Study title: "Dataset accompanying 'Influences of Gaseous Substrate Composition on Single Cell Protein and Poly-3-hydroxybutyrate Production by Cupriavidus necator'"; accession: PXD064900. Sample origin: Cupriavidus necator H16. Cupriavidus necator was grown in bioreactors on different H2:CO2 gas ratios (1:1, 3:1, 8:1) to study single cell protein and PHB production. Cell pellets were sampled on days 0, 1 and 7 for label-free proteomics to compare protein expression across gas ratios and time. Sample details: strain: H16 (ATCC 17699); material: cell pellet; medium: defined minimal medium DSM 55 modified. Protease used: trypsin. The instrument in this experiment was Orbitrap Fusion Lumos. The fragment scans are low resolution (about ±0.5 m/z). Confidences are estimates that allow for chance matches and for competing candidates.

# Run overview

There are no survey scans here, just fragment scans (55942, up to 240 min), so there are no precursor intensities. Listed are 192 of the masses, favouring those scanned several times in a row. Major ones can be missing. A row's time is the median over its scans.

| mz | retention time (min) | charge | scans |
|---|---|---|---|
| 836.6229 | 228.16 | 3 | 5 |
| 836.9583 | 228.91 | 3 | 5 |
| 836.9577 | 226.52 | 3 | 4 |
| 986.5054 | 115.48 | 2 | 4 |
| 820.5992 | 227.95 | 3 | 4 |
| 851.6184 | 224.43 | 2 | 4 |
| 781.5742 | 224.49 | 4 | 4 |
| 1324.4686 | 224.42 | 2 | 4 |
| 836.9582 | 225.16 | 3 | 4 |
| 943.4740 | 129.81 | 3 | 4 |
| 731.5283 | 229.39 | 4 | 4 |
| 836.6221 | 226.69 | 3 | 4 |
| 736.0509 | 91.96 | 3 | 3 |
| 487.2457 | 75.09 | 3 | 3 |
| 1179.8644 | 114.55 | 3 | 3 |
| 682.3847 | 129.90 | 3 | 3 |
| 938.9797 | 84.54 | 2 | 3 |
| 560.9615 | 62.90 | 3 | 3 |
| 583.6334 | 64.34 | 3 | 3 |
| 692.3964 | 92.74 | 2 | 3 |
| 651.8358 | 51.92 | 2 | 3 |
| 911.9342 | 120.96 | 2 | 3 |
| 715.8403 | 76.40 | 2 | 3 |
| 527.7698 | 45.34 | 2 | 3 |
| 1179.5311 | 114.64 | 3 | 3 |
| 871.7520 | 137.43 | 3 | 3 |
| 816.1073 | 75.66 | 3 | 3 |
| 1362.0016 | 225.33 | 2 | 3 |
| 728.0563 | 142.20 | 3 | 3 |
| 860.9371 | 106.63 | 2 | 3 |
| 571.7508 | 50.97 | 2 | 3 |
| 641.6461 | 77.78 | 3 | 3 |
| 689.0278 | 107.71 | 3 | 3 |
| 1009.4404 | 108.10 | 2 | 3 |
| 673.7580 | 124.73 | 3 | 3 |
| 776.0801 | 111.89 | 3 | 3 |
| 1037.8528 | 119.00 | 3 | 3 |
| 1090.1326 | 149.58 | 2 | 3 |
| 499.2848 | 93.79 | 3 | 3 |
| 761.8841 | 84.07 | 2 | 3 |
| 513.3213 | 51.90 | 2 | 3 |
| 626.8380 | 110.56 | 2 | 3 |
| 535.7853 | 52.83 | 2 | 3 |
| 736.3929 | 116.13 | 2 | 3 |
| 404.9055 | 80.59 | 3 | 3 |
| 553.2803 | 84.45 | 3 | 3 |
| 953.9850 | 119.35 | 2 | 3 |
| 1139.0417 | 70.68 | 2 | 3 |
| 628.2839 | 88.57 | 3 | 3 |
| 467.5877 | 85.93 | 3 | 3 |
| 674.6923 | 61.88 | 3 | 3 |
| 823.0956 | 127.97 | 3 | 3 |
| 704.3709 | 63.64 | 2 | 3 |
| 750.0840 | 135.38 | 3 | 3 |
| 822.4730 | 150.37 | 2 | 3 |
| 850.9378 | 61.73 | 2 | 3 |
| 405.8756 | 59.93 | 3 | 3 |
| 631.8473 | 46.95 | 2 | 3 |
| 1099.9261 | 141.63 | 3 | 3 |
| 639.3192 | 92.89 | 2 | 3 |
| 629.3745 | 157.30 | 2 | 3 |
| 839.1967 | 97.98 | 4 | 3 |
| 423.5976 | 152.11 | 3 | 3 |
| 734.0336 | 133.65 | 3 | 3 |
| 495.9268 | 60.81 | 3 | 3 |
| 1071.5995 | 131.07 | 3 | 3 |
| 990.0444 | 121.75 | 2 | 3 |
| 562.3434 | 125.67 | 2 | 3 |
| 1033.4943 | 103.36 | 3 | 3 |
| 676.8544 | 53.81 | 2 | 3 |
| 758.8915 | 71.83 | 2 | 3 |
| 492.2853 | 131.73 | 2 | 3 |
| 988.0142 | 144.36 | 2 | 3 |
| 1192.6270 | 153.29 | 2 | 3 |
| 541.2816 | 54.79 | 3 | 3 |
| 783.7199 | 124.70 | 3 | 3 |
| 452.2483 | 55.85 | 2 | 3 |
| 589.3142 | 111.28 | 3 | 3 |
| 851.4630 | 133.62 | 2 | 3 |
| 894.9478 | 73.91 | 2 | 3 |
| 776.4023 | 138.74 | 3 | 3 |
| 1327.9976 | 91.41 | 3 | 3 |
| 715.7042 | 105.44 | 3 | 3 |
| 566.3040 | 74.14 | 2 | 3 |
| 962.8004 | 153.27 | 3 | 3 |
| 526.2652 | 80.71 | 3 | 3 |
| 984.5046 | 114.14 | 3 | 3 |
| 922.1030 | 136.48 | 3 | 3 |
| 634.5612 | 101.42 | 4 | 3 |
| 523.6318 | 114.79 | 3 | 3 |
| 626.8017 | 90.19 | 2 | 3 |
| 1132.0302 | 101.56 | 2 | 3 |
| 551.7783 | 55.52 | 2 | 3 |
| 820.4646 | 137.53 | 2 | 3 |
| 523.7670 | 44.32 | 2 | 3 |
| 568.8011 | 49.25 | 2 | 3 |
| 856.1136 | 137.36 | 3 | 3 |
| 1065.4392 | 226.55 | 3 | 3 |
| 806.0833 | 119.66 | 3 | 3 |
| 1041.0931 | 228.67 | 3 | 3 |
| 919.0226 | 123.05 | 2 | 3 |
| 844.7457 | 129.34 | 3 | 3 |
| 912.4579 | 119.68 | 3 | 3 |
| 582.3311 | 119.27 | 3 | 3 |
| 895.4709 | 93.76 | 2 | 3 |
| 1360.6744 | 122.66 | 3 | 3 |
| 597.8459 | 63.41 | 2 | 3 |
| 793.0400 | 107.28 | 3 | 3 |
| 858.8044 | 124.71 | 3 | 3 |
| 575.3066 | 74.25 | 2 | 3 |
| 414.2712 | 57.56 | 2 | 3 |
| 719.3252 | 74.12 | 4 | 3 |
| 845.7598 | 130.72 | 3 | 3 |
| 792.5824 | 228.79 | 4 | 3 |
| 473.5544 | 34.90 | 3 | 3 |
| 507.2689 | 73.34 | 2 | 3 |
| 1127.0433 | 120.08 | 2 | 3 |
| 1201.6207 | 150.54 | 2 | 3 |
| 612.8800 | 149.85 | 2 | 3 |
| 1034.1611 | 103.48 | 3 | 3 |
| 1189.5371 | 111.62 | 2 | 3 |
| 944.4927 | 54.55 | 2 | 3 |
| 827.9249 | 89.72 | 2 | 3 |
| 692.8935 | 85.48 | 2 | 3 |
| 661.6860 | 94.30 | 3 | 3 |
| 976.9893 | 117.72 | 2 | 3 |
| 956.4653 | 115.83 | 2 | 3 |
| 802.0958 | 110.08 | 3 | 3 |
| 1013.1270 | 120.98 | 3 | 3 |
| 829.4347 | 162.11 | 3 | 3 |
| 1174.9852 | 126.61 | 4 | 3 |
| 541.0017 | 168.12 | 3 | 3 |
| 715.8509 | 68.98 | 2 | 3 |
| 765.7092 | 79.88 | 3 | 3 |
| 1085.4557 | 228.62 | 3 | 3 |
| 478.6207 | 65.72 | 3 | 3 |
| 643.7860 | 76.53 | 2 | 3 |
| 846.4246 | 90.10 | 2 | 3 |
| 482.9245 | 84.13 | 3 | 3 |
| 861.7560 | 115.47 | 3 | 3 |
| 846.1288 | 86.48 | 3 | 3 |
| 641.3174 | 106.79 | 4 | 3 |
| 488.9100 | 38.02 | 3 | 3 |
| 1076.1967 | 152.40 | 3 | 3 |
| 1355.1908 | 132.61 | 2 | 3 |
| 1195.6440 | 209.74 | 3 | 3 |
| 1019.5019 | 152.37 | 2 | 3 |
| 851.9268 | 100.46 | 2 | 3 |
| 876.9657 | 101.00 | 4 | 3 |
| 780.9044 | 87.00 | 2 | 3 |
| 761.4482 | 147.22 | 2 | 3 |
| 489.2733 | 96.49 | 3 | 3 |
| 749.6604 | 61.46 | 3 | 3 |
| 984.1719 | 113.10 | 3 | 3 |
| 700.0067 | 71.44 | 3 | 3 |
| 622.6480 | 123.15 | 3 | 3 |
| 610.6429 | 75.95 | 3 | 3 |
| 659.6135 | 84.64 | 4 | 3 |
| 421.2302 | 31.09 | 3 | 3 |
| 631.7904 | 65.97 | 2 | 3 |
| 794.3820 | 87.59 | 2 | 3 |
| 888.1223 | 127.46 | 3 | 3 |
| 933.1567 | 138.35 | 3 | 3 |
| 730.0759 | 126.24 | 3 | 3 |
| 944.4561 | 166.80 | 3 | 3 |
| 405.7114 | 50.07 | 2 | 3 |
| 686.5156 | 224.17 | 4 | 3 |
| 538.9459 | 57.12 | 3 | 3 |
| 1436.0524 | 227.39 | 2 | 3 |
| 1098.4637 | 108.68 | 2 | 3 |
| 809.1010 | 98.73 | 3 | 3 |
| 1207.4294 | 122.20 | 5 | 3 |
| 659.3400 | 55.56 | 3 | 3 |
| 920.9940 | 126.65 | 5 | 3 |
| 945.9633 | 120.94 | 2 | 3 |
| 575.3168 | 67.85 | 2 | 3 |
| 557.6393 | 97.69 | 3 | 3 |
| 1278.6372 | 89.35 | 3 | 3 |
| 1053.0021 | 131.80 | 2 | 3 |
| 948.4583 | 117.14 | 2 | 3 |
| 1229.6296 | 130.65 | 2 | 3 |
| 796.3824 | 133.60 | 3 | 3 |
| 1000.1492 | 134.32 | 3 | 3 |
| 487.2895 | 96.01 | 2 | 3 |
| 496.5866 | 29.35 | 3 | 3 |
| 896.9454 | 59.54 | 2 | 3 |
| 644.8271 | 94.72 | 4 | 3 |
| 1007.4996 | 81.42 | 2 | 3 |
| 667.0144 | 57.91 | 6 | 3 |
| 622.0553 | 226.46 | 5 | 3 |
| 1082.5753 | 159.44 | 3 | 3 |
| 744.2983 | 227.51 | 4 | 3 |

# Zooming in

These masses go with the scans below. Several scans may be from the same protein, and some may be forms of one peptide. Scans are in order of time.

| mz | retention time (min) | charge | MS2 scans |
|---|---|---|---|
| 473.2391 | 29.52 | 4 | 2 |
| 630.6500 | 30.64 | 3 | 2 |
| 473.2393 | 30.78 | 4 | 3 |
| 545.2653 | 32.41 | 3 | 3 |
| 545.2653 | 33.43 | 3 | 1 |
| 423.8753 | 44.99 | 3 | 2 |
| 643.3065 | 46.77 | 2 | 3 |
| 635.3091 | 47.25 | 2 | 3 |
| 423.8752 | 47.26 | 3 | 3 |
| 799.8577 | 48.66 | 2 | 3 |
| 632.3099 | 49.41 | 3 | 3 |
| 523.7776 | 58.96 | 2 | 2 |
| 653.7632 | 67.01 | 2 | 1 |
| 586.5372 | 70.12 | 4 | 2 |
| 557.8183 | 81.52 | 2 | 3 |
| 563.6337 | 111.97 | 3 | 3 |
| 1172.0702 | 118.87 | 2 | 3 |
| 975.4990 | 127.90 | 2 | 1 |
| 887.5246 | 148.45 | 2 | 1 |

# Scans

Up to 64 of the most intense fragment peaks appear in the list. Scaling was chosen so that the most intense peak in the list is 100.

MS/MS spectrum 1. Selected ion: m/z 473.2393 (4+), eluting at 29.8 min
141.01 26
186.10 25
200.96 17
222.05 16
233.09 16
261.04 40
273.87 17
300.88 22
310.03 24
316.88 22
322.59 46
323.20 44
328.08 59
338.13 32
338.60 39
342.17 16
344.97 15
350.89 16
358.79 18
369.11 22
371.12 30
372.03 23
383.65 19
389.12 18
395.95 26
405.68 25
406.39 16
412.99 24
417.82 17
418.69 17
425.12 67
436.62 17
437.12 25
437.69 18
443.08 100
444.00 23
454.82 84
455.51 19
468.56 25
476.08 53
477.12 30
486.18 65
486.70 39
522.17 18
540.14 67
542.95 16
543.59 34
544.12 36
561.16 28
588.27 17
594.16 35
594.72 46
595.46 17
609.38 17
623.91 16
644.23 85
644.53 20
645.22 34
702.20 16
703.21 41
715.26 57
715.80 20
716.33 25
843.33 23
Sequence: AGKADPYTDGAKAPASQGGK
Reliability: firm, 99%
Source protein: Uncharacterized protein (H16_A1359, Q0KBX4)
Fragment assignments: b_5 at 443.08 | y_7 at 644.23 | b_6 at 540.14 | b_5-H2O at 425.12 | y_11++ at 486.18 | b_4 at 328.08 | y_8 at 715.26 | y_5 at 476.08 | y_13++ at 594.72 | y_7++ at 322.59 | b_7 at 703.21 | y_3 at 261.04 | y_12++ at 543.59 | y_4-H2O at 371.12 | b_5 isotope at 444.00 | y_9 at 843.33 | b_6-H2O at 522.17 | y_4 at 389.12 | b_12++ at 588.27 | b_13++ at 623.91 | b_5++ at 222.05

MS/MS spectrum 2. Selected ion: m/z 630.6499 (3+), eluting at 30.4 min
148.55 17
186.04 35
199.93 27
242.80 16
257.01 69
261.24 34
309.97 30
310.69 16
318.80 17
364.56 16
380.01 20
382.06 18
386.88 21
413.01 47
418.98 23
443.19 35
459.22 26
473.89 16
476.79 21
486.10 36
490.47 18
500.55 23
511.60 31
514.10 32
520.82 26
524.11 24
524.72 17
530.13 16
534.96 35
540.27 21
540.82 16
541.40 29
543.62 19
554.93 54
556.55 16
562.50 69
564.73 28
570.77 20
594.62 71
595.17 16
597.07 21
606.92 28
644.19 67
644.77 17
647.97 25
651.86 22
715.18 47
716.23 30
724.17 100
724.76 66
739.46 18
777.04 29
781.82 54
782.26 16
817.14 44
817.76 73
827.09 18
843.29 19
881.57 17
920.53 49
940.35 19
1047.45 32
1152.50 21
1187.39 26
Same neutral mass as scan 1, in a different charge state. Recurring here: that scan's b_6, y_3, y_7, y_8, y_9, y_11++, y_12++ and y_13++.
Sequence: AGKADPYTDGAKAPASQGGK
Reliability: firm, 99%
Source protein: Uncharacterized protein (H16_A1359, Q0KBX4)
Fragment assignments: y_15++ at 724.17 | y_17++ at 817.76 | y_13++ at 594.62 | b_3 at 257.01 | y_7 at 644.19 | y_16++ at 781.82 | y_8 at 715.18 | y_11++ at 486.10 | y_2-H2O at 186.04 | b_5 at 443.19 | y_3 at 261.24 | b_11 at 1047.45 | y_13 at 1187.39 | y_5-NH3 at 459.22 | b_11++ at 524.11 | b_6 at 540.27 | y_12++ at 543.62 | y_9 at 843.29 | y_18++ at 881.57 | y_6-NH3 at 530.13

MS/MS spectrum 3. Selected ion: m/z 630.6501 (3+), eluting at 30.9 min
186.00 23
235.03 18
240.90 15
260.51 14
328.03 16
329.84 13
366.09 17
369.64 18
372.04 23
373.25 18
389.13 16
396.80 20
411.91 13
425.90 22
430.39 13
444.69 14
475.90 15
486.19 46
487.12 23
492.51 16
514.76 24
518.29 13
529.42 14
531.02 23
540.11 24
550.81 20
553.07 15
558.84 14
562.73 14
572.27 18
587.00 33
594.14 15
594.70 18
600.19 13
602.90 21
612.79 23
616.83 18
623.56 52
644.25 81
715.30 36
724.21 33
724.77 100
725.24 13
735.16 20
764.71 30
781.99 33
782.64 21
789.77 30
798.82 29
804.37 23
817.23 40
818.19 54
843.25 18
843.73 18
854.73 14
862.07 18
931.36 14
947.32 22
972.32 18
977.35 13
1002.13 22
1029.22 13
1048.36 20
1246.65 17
Same neutral mass as scan 1, in a different charge state. The peaks in common include that scan's b_6, b_13++, y_4, y_7, y_8, y_9, y_11++ and y_13++.
Sequence: AGKADPYTDGAKAPASQGGK
Reliability: firm, 99%
Source protein: Uncharacterized protein (H16_A1359, Q0KBX4)
Fragment assignments: y_15++ at 724.77 | y_7 at 644.25 | b_13++ at 623.56 | y_11++ at 486.19 | y_17++ at 817.23 | y_8 at 715.30 | y_16++ at 781.99 | b_6 at 540.11 | b_8 at 804.37 | y_4-NH3 at 372.04 | y_13+++ at 396.80 | y_9 at 843.25 | y_13++ at 594.70 | b_13 at 1246.65 | b_4 at 328.03 | y_4 at 389.13

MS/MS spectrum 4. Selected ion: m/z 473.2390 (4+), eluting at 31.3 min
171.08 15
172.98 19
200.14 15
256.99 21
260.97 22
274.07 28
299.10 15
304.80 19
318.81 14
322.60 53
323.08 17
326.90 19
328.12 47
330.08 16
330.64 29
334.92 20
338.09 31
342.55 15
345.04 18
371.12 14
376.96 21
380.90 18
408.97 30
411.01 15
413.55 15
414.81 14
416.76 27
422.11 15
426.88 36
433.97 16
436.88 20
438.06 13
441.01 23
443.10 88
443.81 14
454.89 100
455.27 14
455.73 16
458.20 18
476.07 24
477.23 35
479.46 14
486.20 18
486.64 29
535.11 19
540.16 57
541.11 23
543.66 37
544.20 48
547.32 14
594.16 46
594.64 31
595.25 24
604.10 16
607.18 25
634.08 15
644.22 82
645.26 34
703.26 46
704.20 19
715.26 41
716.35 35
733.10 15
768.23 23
The same neutral mass as scan 2, at another charge. The peaks in common include that scan's b_3, b_5, b_6, y_3, y_7, y_8, y_12++ and y_13++.
Sequence: AGKADPYTDGAKAPASQGGK
Reliability: firm, 99%
Source protein: Uncharacterized protein (H16_A1359, Q0KBX4)
Fragment assignments: b_5 at 443.10 | y_7 at 644.22 | b_6 at 540.16 | y_7++ at 322.60 | b_4 at 328.12 | b_7 at 703.26 | y_13++ at 594.16 | y_8 at 715.26 | y_12++ at 543.66 | y_7 isotope at 645.26 | y_11++ at 486.64 | y_5 at 476.07 | b_6 isotope at 541.11 | y_3 at 260.97 | b_3 at 256.99 | b_7 isotope at 704.20 | y_10++ or y_5-H2O at 458.20 | y_4-H2O at 371.12 | y_6 at 547.32

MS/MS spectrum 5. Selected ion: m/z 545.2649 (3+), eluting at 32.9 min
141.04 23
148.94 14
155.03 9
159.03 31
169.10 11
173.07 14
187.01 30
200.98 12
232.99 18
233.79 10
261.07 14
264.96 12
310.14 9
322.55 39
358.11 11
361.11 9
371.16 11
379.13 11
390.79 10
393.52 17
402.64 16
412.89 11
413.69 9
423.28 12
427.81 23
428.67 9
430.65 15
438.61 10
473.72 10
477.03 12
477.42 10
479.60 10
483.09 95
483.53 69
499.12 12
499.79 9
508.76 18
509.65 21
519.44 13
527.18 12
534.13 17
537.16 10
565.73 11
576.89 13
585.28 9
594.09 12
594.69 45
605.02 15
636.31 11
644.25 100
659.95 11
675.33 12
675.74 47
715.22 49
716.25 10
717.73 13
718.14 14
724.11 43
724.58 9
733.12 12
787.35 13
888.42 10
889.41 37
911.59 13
Compared with scan 4, this peptide measures about 256.15 Da lighter. The peaks in common include scan 4's y_3, y_7, y_7++ and y_8. Shifted by that mass, divided by the ion's charge: that scan's b_5 to 187.01 (b_2 here), y_11++ to 358.11 (y_8++ here).
Sequence: ADPYTDGAKAPASQGGK
Reliability: good, 90%
Source protein: Uncharacterized protein (H16_A1359, Q0KBX4)
Fragment assignments: y_7 at 644.25 | y_15+++ at 483.53 | y_8 at 715.22 | y_14++ at 675.74 | y_13++ at 594.69 | y_15++ at 724.11 | y_7++ at 322.55 | a_2 at 159.03 | b_2 at 187.01 | y_3 at 261.07 | y_4-H2O at 371.16 | y_8++ at 358.11 | y_8 isotope at 716.25

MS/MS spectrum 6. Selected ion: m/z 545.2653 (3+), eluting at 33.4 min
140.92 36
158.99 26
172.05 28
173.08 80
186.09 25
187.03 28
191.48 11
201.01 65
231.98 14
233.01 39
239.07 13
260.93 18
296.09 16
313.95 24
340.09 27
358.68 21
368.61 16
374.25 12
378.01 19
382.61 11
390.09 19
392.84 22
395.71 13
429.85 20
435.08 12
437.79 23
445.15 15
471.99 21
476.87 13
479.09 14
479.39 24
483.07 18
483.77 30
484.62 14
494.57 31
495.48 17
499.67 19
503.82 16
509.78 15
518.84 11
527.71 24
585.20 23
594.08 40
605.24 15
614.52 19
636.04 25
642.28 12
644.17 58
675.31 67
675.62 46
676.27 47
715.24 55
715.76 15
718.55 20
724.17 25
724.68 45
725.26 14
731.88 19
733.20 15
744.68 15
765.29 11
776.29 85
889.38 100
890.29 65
The same precursor as scan 5. Recurring here: scan 5's y_3, y_7, y_8 and y_14++.
Sequence: ADPYTDGAKAPASQGGK
Reliability: firm, 99%
Source protein: Uncharacterized protein (H16_A1359, Q0KBX4)
Fragment assignments: y_7 at 644.17 | y_8 at 715.24 | y_14++ at 675.62 | y_15++ at 724.68 | y_13++ at 594.08 | b_2 or y_2-NH3 at 187.03 | a_2 at 158.99 | y_3 at 260.93

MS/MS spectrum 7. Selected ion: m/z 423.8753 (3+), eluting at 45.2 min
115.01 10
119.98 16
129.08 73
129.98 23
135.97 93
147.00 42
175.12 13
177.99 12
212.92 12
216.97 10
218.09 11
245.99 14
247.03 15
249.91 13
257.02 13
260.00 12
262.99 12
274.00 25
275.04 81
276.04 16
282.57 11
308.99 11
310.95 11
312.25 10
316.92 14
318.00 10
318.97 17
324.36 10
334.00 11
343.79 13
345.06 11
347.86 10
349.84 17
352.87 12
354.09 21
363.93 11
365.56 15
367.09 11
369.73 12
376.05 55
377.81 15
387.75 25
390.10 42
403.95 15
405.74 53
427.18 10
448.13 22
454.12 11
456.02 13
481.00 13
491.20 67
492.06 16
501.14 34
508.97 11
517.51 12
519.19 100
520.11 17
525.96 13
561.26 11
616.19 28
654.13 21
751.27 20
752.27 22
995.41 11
Sequence: AGKFDPYTDGAK
Reliability: firm, 99%
Source protein: Uncharacterized protein (H16_A1359, Q0KBX4)
Fragment assignments: b_5 at 519.19 | immonium Y at 135.97 | y_3 at 275.04 | b_2 or b_3++ at 129.08 | y_5 at 491.20 | y_7++ at 376.05 | y_1 at 147.00 | y_4 at 390.10 | b_5-H2O at 501.14 | b_6 at 616.19 | y_6 at 654.13 | y_7 at 751.27 | b_5 isotope at 520.11 | immonium F at 119.98 | y_5 isotope at 492.06 | b_3 at 257.02 | b_5++ at 260.00 | y_2 at 218.09 | b_9 at 995.41

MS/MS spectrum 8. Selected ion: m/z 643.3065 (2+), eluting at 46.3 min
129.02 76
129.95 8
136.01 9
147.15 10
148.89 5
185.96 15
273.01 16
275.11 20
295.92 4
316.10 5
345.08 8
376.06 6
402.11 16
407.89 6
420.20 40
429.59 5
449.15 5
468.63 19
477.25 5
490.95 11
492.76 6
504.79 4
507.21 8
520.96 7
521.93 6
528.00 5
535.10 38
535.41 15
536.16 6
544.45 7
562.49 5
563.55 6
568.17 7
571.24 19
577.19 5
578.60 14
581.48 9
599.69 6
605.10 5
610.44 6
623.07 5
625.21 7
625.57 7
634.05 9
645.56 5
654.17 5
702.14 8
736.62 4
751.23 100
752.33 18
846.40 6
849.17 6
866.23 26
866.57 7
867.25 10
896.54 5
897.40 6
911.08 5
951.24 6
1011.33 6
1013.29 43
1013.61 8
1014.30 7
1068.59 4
Sequence: SGKFDPYTDGAK
Reliability: firm, 98%
Source protein: Uncharacterized protein (H16_A1359, Q0KBX4)
Fragment assignments: y_7 at 751.23 | y_1-H2O at 129.02 | y_9 at 1013.29 | b_4 at 420.20 | b_5 at 535.10 | y_8 at 866.23 | y_3 at 275.11 | y_10++ at 571.24 | y_7 isotope at 752.33 | b_4-H2O at 402.11 | b_3 at 273.01 | y_5 at 490.95 | y_1 at 147.15 | immonium Y at 136.01 | precursor-H2O++ at 634.05 | a_5 or y_9++ at 507.21 | y_8-NH3 at 849.17 | y_7++ at 376.06 | b_9 at 1011.33 | y_11++ at 599.69 | y_6 at 654.17

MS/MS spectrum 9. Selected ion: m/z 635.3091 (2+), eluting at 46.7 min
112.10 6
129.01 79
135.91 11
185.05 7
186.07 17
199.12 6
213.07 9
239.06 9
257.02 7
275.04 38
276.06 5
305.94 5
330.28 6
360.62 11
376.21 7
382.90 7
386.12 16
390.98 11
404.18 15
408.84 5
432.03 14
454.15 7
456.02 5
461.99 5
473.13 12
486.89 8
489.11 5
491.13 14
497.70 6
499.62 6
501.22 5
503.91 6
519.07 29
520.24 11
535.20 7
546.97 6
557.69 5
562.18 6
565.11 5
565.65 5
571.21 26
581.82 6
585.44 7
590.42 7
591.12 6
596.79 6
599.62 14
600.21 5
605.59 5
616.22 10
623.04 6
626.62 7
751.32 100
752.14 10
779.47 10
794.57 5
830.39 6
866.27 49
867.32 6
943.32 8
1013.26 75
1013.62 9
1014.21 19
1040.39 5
The same neutral mass as scan 7, in a different charge state, but 2 min later. Shared peaks include scan 7's b_5, b_6, y_3, y_5 and y_7.
Sequence: AGKFDPYTDGAK
Reliability: firm, 99%
Source protein: Uncharacterized protein (H16_A1359, Q0KBX4)
Fragment assignments: y_7 at 751.32 | b_2 at 129.01 | y_9 at 1013.26 | y_8 at 866.27 | y_3 at 275.04 | b_5 at 519.07 | y_10++ at 571.21 | b_4-H2O at 386.12 | b_4 at 404.18 | y_5 at 491.13 | y_11++ at 599.62 | y_5-H2O at 473.13 | b_5 isotope at 520.24 | immonium Y at 135.91 | y_7 isotope at 752.14 | b_6 at 616.22 | b_3-H2O at 239.06 | y_8 isotope at 867.32 | b_5-H2O at 501.22

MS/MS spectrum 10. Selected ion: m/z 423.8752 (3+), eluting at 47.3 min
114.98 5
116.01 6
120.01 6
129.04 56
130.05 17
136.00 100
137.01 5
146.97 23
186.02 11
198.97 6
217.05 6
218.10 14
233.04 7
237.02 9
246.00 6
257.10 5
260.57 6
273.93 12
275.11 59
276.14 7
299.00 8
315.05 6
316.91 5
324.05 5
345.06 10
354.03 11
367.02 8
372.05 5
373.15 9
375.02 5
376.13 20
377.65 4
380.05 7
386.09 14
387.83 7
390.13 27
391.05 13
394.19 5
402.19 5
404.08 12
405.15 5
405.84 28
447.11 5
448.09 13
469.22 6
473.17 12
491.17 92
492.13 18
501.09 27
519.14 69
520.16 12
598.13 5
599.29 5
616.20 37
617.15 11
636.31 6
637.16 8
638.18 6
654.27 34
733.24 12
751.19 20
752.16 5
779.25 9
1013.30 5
Same neutral mass as scan 9, in a different charge state. Shared peaks include that scan's b_4, b_5, b_6, y_3, y_5, y_7 and y_9.
Sequence: AGKFDPYTDGAK
Reliability: firm, 99%
Source protein: Uncharacterized protein (H16_A1359, Q0KBX4)
Fragment assignments: immonium Y at 136.00 | y_5 at 491.17 | b_5 at 519.14 | y_3 at 275.11 | b_2 or y_1-H2O at 129.04 | b_6 at 616.20 | y_6 at 654.27 | y_4 at 390.13 | b_5-H2O at 501.09 | y_1 at 146.97 | y_7++ or a_4 at 376.13 | y_7 at 751.19 | y_5 isotope at 492.13 | y_2 at 218.10 | b_4-H2O at 386.09 | b_5 isotope at 520.16 | y_7-H2O at 733.24 | b_4 at 404.08 | y_5-H2O at 473.17 | b_6 isotope at 617.15 | b_7 at 779.25 | y_4-NH3 at 373.15 | immonium F at 120.01 | y_4-H2O at 372.05 | y_9 at 1013.30 | y_7 isotope at 752.16

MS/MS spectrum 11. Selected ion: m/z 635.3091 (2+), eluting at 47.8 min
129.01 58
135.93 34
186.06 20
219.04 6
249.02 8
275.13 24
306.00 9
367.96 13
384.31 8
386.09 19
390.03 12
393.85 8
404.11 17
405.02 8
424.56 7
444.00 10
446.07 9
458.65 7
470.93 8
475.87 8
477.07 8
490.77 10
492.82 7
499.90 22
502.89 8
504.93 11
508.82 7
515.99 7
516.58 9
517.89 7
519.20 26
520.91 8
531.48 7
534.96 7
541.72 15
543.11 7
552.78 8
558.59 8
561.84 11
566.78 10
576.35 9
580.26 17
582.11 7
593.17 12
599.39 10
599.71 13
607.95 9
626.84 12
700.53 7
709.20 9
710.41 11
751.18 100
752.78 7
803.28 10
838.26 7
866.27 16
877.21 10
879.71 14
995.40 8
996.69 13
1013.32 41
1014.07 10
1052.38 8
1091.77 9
The same precursor as scan 9. Recurring here: that scan's b_2, b_4, b_5, y_3, y_7, y_8, y_9 and y_11++.
Sequence: AGKFDPYTDGAK
Reliability: firm, 99%
Source protein: Uncharacterized protein (H16_A1359, Q0KBX4)
Fragment assignments: y_7 at 751.18 | b_2 at 129.01 | y_9 at 1013.32 | immonium Y at 135.93 | b_5 at 519.20 | y_3 at 275.13 | b_4-H2O at 386.09 | b_4 at 404.11 | y_8 at 866.27 | y_11++ at 599.71 | y_4 at 390.03 | b_10 at 1052.38 | y_8-H2O++ at 424.56

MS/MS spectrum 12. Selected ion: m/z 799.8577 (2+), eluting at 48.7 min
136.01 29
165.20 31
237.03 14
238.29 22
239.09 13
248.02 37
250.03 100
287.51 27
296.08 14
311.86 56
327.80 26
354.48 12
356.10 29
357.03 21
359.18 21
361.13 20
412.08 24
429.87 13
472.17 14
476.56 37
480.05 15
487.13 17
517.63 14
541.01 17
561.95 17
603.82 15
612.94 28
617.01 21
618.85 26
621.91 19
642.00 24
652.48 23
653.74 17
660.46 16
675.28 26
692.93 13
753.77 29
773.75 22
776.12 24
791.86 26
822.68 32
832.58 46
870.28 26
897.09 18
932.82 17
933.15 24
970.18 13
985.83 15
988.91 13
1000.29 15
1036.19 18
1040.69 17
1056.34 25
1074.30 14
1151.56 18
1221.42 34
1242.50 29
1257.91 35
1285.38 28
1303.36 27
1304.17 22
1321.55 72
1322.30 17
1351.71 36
Sequence: NYTEGGDLYGGSHTK
Reliability: good, 90%
Source protein: Uncharacterized protein (H16_A1359, Q0KBX4)
Fragment assignments: a_2 at 250.03 | y_13 at 1321.55 | y_2 at 248.02 | b_13 at 1351.71 | immonium Y at 136.01 | b_3-H2O at 361.13 | a_4 or y_9-H2O++ at 480.05 | y_10++ at 517.63 | y_4 at 472.17

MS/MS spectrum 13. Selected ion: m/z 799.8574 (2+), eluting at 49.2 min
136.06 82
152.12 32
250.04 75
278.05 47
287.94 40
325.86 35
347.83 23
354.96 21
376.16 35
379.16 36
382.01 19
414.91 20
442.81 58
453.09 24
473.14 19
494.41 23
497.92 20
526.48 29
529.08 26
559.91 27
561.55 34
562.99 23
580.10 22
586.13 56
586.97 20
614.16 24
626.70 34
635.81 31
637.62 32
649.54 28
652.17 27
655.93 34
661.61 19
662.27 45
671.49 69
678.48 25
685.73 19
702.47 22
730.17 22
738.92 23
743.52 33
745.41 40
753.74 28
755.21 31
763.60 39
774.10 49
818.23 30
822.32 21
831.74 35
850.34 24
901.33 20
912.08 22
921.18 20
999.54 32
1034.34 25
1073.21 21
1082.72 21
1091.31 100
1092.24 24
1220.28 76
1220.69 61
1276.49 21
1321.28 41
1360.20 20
Sequence: NYTEGGDLYGGSHTK
Reliability: firm, 99%
Source protein: Uncharacterized protein (H16_A1359, Q0KBX4)
Fragment assignments: y_11 at 1091.31 | immonium Y at 136.06 | y_12 at 1220.28 | a_2 at 250.04 | y_6 at 586.13 | b_2 at 278.05 | y_13 at 1321.28 | b_3 at 379.16 | y_13-H2O++ at 652.17 | y_5 at 529.08 | y_10 at 1034.34 | b_8 at 850.34 | y_11 isotope at 1092.24 | y_6 isotope at 586.97 | y_13++ at 661.61

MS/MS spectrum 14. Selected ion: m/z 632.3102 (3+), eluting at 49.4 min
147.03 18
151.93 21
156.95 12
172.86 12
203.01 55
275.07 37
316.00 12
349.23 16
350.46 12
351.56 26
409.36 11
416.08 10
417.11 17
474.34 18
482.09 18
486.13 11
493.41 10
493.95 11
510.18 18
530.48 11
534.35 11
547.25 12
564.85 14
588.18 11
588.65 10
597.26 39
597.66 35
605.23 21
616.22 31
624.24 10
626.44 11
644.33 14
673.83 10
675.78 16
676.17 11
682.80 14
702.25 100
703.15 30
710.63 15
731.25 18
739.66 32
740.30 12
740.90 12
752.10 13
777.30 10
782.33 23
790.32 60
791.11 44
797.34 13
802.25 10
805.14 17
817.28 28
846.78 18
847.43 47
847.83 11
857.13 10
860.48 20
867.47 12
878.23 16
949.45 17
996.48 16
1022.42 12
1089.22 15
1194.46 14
Sequence: SDLTNSGKKFDPNTDGAK
Reliability: firm, 99%
Source protein: Uncharacterized protein (H16_A1359, Q0KBX4)
Fragment assignments: y_7 at 702.25 | y_15++ at 790.32 | b_2 at 203.01 | b_11++ at 597.26 | y_3 at 275.07 | y_14++ at 739.66 | y_7 isotope at 703.15 | y_8 at 817.28 | y_7++ at 351.56 | y_6 at 605.23 | y_1 at 147.03 | y_16++ at 846.78 | b_4 at 417.11 | y_13++ at 682.80 | b_3 at 316.00 | y_6-NH3 or b_11-H2O++ at 588.18 | precursor-H2O+++ at 626.44 | y_8++ at 409.36

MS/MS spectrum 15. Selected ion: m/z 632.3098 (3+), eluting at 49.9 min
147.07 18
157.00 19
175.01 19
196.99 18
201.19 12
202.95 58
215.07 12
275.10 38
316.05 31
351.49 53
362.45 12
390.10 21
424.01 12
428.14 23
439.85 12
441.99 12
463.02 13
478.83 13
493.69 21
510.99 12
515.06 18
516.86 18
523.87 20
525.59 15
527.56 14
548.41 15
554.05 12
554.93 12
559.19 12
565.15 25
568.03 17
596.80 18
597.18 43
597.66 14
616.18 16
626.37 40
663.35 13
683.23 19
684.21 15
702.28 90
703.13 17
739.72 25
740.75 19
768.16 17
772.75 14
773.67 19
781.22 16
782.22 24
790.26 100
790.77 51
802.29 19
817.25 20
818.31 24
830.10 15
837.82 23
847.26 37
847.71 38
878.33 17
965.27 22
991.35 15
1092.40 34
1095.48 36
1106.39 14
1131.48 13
The same precursor as scan 14. Recurring here: that scan's y_3, y_7, y_7++, y_8, y_13++, y_14++, y_15++ and y_16++.
Sequence: SDLTNSGKKFDPNTDGAK
Reliability: firm, 99%
Source protein: Uncharacterized protein (H16_A1359, Q0KBX4)
Fragment assignments: y_15++ at 790.26 | y_7 at 702.28 | b_2 at 202.95 | y_7++ at 351.49 | b_11++ at 597.18 | precursor-H2O+++ at 626.37 | y_3 at 275.10 | y_16++ at 847.26 | y_10 at 1092.40 | b_3 at 316.05 | y_14++ at 739.72 | y_16+++ at 565.15 | y_4 at 390.10 | y_8 at 817.25 | a_2 at 175.01 | y_13++ at 683.23 | y_1 at 147.07 | y_7 isotope at 703.13

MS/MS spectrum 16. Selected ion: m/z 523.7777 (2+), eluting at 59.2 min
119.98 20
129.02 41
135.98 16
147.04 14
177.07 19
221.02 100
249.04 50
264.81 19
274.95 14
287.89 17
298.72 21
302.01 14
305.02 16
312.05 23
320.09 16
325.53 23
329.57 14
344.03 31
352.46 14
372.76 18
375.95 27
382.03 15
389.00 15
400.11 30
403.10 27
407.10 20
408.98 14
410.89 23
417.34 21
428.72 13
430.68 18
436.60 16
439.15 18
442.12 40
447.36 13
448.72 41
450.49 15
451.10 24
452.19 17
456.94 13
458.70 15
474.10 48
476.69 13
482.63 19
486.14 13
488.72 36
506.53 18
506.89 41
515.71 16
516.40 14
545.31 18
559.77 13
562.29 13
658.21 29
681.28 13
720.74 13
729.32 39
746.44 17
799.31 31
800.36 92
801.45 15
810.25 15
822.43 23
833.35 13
Sequence: TSEALAADLR
Reliability: good, 90%
Source protein: DUF802 domain-containing protein (DDK22_35915, A0A367P9H8)
Fragment assignments: y_4 at 474.10 | y_7 at 729.32 | y_6 at 658.21 | y_3 at 403.10 | y_5 at 545.31 | y_2 at 287.89 | b_4 at 389.00

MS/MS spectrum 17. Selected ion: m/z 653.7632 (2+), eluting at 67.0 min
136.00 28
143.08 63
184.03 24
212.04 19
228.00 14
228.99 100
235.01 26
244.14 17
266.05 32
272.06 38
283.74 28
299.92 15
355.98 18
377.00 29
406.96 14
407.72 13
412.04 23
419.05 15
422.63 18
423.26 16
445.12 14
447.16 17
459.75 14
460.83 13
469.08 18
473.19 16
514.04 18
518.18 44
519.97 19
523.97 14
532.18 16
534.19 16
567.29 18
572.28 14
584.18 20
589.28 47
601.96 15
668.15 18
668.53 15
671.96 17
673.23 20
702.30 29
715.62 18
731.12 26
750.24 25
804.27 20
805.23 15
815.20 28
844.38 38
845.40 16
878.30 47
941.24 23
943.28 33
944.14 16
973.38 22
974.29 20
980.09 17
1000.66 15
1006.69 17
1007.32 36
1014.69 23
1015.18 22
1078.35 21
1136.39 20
Sequence: NNAEFFDM(+15.99)M(+15.99)R
Reliability: firm, 99%
Source protein: Transcription termination factor Rho (rho, A0AAE5ZEC5)
Fragment assignments: b_2 at 228.99 | y_6 at 878.30 | a_3 at 272.06 | y_7 at 1007.32 | y_5 at 731.12 | b_4-NH3 at 412.04 | y_8 at 1078.35 | y_4 at 584.18 | b_2-NH3 at 212.04 | y_3 at 469.08 | b_3 at 299.92

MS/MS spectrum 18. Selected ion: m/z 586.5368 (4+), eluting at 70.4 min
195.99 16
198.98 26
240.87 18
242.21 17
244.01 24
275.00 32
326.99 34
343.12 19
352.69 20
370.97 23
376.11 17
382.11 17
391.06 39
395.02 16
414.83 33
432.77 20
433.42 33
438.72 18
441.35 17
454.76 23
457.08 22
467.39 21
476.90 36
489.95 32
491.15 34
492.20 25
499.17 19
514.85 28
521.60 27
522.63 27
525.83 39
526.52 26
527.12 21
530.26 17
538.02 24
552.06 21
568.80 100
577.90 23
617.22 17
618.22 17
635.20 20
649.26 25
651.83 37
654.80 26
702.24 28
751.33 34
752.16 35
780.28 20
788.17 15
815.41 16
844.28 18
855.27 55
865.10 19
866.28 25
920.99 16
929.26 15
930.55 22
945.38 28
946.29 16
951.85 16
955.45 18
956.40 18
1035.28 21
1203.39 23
Relative to scan 7, this peptide measures about 1073.51 Da heavier. Recurring here: that scan's y_3, y_5, y_7 and y_7++.
Sequence: KFDPNTDGAKAGKFDPYTDGAK
Reliability: firm, 99%
Source protein: Uncharacterized protein (H16_A1359, Q0KBX4)
Fragment assignments: b_3 at 391.06 | y_19+++ at 651.83 | y_7 at 751.33 | y_5 at 491.15 | y_3 at 275.00 | y_8 at 866.28 | b_10++ at 538.02 | b_19++ at 1035.28 | y_12++ at 635.20 | y_7++ at 376.11 | b_3++ or y_4++ at 195.99 | b_9-NH3 at 929.26

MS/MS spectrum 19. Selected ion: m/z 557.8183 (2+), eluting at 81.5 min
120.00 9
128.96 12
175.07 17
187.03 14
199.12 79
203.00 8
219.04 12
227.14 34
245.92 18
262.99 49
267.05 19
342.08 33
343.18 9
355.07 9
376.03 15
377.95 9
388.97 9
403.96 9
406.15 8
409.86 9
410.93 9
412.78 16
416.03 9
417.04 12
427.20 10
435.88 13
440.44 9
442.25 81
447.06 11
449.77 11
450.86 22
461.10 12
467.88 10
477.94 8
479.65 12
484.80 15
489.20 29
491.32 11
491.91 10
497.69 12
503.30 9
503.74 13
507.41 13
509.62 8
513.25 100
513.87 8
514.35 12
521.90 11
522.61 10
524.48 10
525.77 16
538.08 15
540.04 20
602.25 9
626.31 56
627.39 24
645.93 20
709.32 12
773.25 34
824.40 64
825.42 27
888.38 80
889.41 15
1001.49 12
Sequence: IIDM(+15.99)IAPIGR
Reliability: firm, 99%
Source protein: Transcription termination factor Rho (rho, A0AAE5ZEC5)
Fragment assignments: y_5 at 513.25 | y_4 at 442.25 | y_8 at 888.38 | a_2 at 199.12 | y_6 at 626.31 | b_2 at 227.14 | y_7 at 773.25 | b_3 at 342.08 | b_4 at 489.20 | y_6 isotope at 627.39 | y_1 at 175.07 | y_8 isotope at 889.41 | y_9 at 1001.49 | a_4 at 461.10 | b_5 at 602.25

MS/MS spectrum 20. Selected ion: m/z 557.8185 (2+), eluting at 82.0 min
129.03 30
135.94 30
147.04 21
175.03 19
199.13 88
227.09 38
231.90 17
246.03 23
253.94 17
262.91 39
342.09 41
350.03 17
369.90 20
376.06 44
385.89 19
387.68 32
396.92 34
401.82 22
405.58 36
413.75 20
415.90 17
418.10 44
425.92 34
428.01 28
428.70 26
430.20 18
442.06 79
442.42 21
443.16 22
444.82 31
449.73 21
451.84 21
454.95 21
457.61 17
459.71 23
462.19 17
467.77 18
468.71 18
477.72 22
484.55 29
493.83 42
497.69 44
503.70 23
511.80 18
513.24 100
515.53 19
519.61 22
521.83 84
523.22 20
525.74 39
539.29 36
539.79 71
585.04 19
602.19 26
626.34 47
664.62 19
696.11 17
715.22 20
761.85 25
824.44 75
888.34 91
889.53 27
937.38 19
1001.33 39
Same precursor as scan 19. Recurring here: that scan's b_3, b_5, y_1, y_4, y_5, y_6, y_8 and y_9.
Sequence: IIDM(+15.99)IAPIGR
Reliability: firm, 99%
Source protein: Transcription termination factor Rho (rho, A0AAE5ZEC5)
Fragment assignments: y_5 at 513.24 | y_8 at 888.34 | a_2 at 199.13 | y_4 at 442.06 | y_6 at 626.34 | b_3 at 342.09 | y_9 at 1001.33 | b_2 at 227.09 | y_8++ at 444.82 | y_8 isotope at 889.53 | b_5 at 602.19 | y_1 at 175.03 | y_2 at 231.90

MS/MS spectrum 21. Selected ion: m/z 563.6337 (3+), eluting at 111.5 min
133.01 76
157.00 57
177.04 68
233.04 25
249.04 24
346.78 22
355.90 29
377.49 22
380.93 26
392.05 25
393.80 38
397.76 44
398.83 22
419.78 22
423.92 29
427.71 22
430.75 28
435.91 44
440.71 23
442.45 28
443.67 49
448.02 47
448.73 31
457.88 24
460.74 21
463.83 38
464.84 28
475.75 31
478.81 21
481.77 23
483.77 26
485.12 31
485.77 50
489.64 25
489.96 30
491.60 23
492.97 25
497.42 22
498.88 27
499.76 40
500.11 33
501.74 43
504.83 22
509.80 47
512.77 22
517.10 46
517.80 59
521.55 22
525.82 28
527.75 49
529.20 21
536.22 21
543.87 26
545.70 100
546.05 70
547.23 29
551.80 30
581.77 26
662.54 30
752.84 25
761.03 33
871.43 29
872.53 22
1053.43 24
Sequence: no confident match

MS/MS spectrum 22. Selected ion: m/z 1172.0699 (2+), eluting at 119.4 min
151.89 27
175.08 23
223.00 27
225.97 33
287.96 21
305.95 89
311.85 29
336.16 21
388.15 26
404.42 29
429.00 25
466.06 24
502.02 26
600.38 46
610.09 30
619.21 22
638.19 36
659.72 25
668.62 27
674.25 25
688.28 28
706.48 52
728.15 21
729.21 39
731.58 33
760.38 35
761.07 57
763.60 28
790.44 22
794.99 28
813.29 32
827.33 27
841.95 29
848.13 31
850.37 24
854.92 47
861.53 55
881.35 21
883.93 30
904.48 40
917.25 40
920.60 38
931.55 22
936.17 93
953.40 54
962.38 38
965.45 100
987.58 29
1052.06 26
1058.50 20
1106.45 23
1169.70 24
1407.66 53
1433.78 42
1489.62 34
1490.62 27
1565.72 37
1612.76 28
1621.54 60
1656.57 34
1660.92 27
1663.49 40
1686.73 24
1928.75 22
Sequence: SPETSYLASTDDIYISPSQIR
Reliability: fair, 70%
Source protein: Transcription termination factor Rho (rho, A0AAE5ZEC5), if the peptide is right
Fragment assignments: y_17++ at 965.45 | b_9 at 936.17 | y_12 at 1407.66 | y_5 at 600.38 | y_14 at 1565.72 | b_7-H2O at 760.38 | b_15 at 1656.57 | y_15-H2O at 1660.92 | b_5 at 502.02 | y_1 at 175.08 | y_17 at 1928.75 | y_2 at 287.96 | y_9-H2O at 1058.50

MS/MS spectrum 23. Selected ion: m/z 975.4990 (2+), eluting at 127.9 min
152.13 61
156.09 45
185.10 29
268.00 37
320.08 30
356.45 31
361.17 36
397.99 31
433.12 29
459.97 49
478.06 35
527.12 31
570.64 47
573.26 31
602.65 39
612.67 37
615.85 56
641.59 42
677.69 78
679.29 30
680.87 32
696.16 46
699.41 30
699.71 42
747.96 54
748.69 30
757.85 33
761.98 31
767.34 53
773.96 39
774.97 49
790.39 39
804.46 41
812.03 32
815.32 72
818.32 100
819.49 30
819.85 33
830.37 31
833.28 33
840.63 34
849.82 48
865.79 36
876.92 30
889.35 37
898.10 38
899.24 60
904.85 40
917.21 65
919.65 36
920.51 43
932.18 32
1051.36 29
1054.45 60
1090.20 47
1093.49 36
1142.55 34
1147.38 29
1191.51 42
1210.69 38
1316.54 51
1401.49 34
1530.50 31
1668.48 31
Sequence: none found

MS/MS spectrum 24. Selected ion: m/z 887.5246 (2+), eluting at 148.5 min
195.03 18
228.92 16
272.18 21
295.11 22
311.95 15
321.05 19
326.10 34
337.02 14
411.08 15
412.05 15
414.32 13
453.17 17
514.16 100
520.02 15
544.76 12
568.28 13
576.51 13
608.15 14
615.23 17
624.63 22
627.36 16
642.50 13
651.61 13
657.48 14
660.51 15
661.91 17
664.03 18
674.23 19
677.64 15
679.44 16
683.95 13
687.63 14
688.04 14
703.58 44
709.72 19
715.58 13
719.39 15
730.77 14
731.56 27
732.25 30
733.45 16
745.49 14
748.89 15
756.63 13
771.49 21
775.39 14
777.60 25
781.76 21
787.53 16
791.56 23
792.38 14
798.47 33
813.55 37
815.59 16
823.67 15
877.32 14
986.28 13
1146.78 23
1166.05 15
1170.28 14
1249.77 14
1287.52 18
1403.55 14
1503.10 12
Sequence: unassigned

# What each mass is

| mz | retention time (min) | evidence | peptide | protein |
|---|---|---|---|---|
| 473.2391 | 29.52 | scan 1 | AGKADPYTDGAKAPASQGGK | Uncharacterized protein (Q0KBX4) |
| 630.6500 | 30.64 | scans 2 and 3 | AGKADPYTDGAKAPASQGGK | Uncharacterized protein (Q0KBX4) |
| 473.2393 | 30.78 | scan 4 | AGKADPYTDGAKAPASQGGK | Uncharacterized protein (Q0KBX4) |
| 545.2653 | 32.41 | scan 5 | ADPYTDGAKAPASQGGK | Uncharacterized protein (Q0KBX4) |
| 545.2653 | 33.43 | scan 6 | ADPYTDGAKAPASQGGK | Uncharacterized protein (Q0KBX4) |
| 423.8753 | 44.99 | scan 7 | AGKFDPYTDGAK | Uncharacterized protein (Q0KBX4) |
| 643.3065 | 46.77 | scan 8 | SGKFDPYTDGAK | Uncharacterized protein (Q0KBX4) |
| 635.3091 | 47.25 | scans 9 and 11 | AGKFDPYTDGAK | Uncharacterized protein (Q0KBX4) |
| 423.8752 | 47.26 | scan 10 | AGKFDPYTDGAK | Uncharacterized protein (Q0KBX4) |
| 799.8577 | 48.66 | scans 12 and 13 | NYTEGGDLYGGSHTK | Uncharacterized protein (Q0KBX4) |
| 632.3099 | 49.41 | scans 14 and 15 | SDLTNSGKKFDPNTDGAK | Uncharacterized protein (Q0KBX4) |
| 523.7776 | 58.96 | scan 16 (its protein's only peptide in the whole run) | TSEALAADLR | DUF802 domain-containing protein (A0A367P9H8) (rests on one peptide) |
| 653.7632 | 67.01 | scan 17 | NNAEFFDM(+15.99)M(+15.99)R | rho |
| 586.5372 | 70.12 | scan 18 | KFDPNTDGAKAGKFDPYTDGAK | Uncharacterized protein (Q0KBX4) |
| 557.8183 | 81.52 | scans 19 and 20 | IIDM(+15.99)IAPIGR | rho |
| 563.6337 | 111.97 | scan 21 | unassigned | - |
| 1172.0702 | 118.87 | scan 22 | SPETSYLASTDDIYISPSQIR (uncertain) | rho, if the peptide is right |
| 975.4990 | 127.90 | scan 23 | unassigned | - |
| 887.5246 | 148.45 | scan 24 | unassigned | - |

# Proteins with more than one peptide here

- Scans 1, 2, 3, 4, 5, 6, 7, 8, 9, 10, 11, 12, 13, 14, 15 and 18: 7 peptides of Uncharacterized protein (H16_A1359, Q0KBX4). These scans cover residues 27-41, 52-63 and 68-117 of its 119 residues.
- Scans 17, 19 and 20: 2 peptides of Transcription termination factor Rho (rho, A0AAE5ZEC5). These scans cover residues 161-170 and 408-417 of its 420 residues. Scan 22 may belong here too.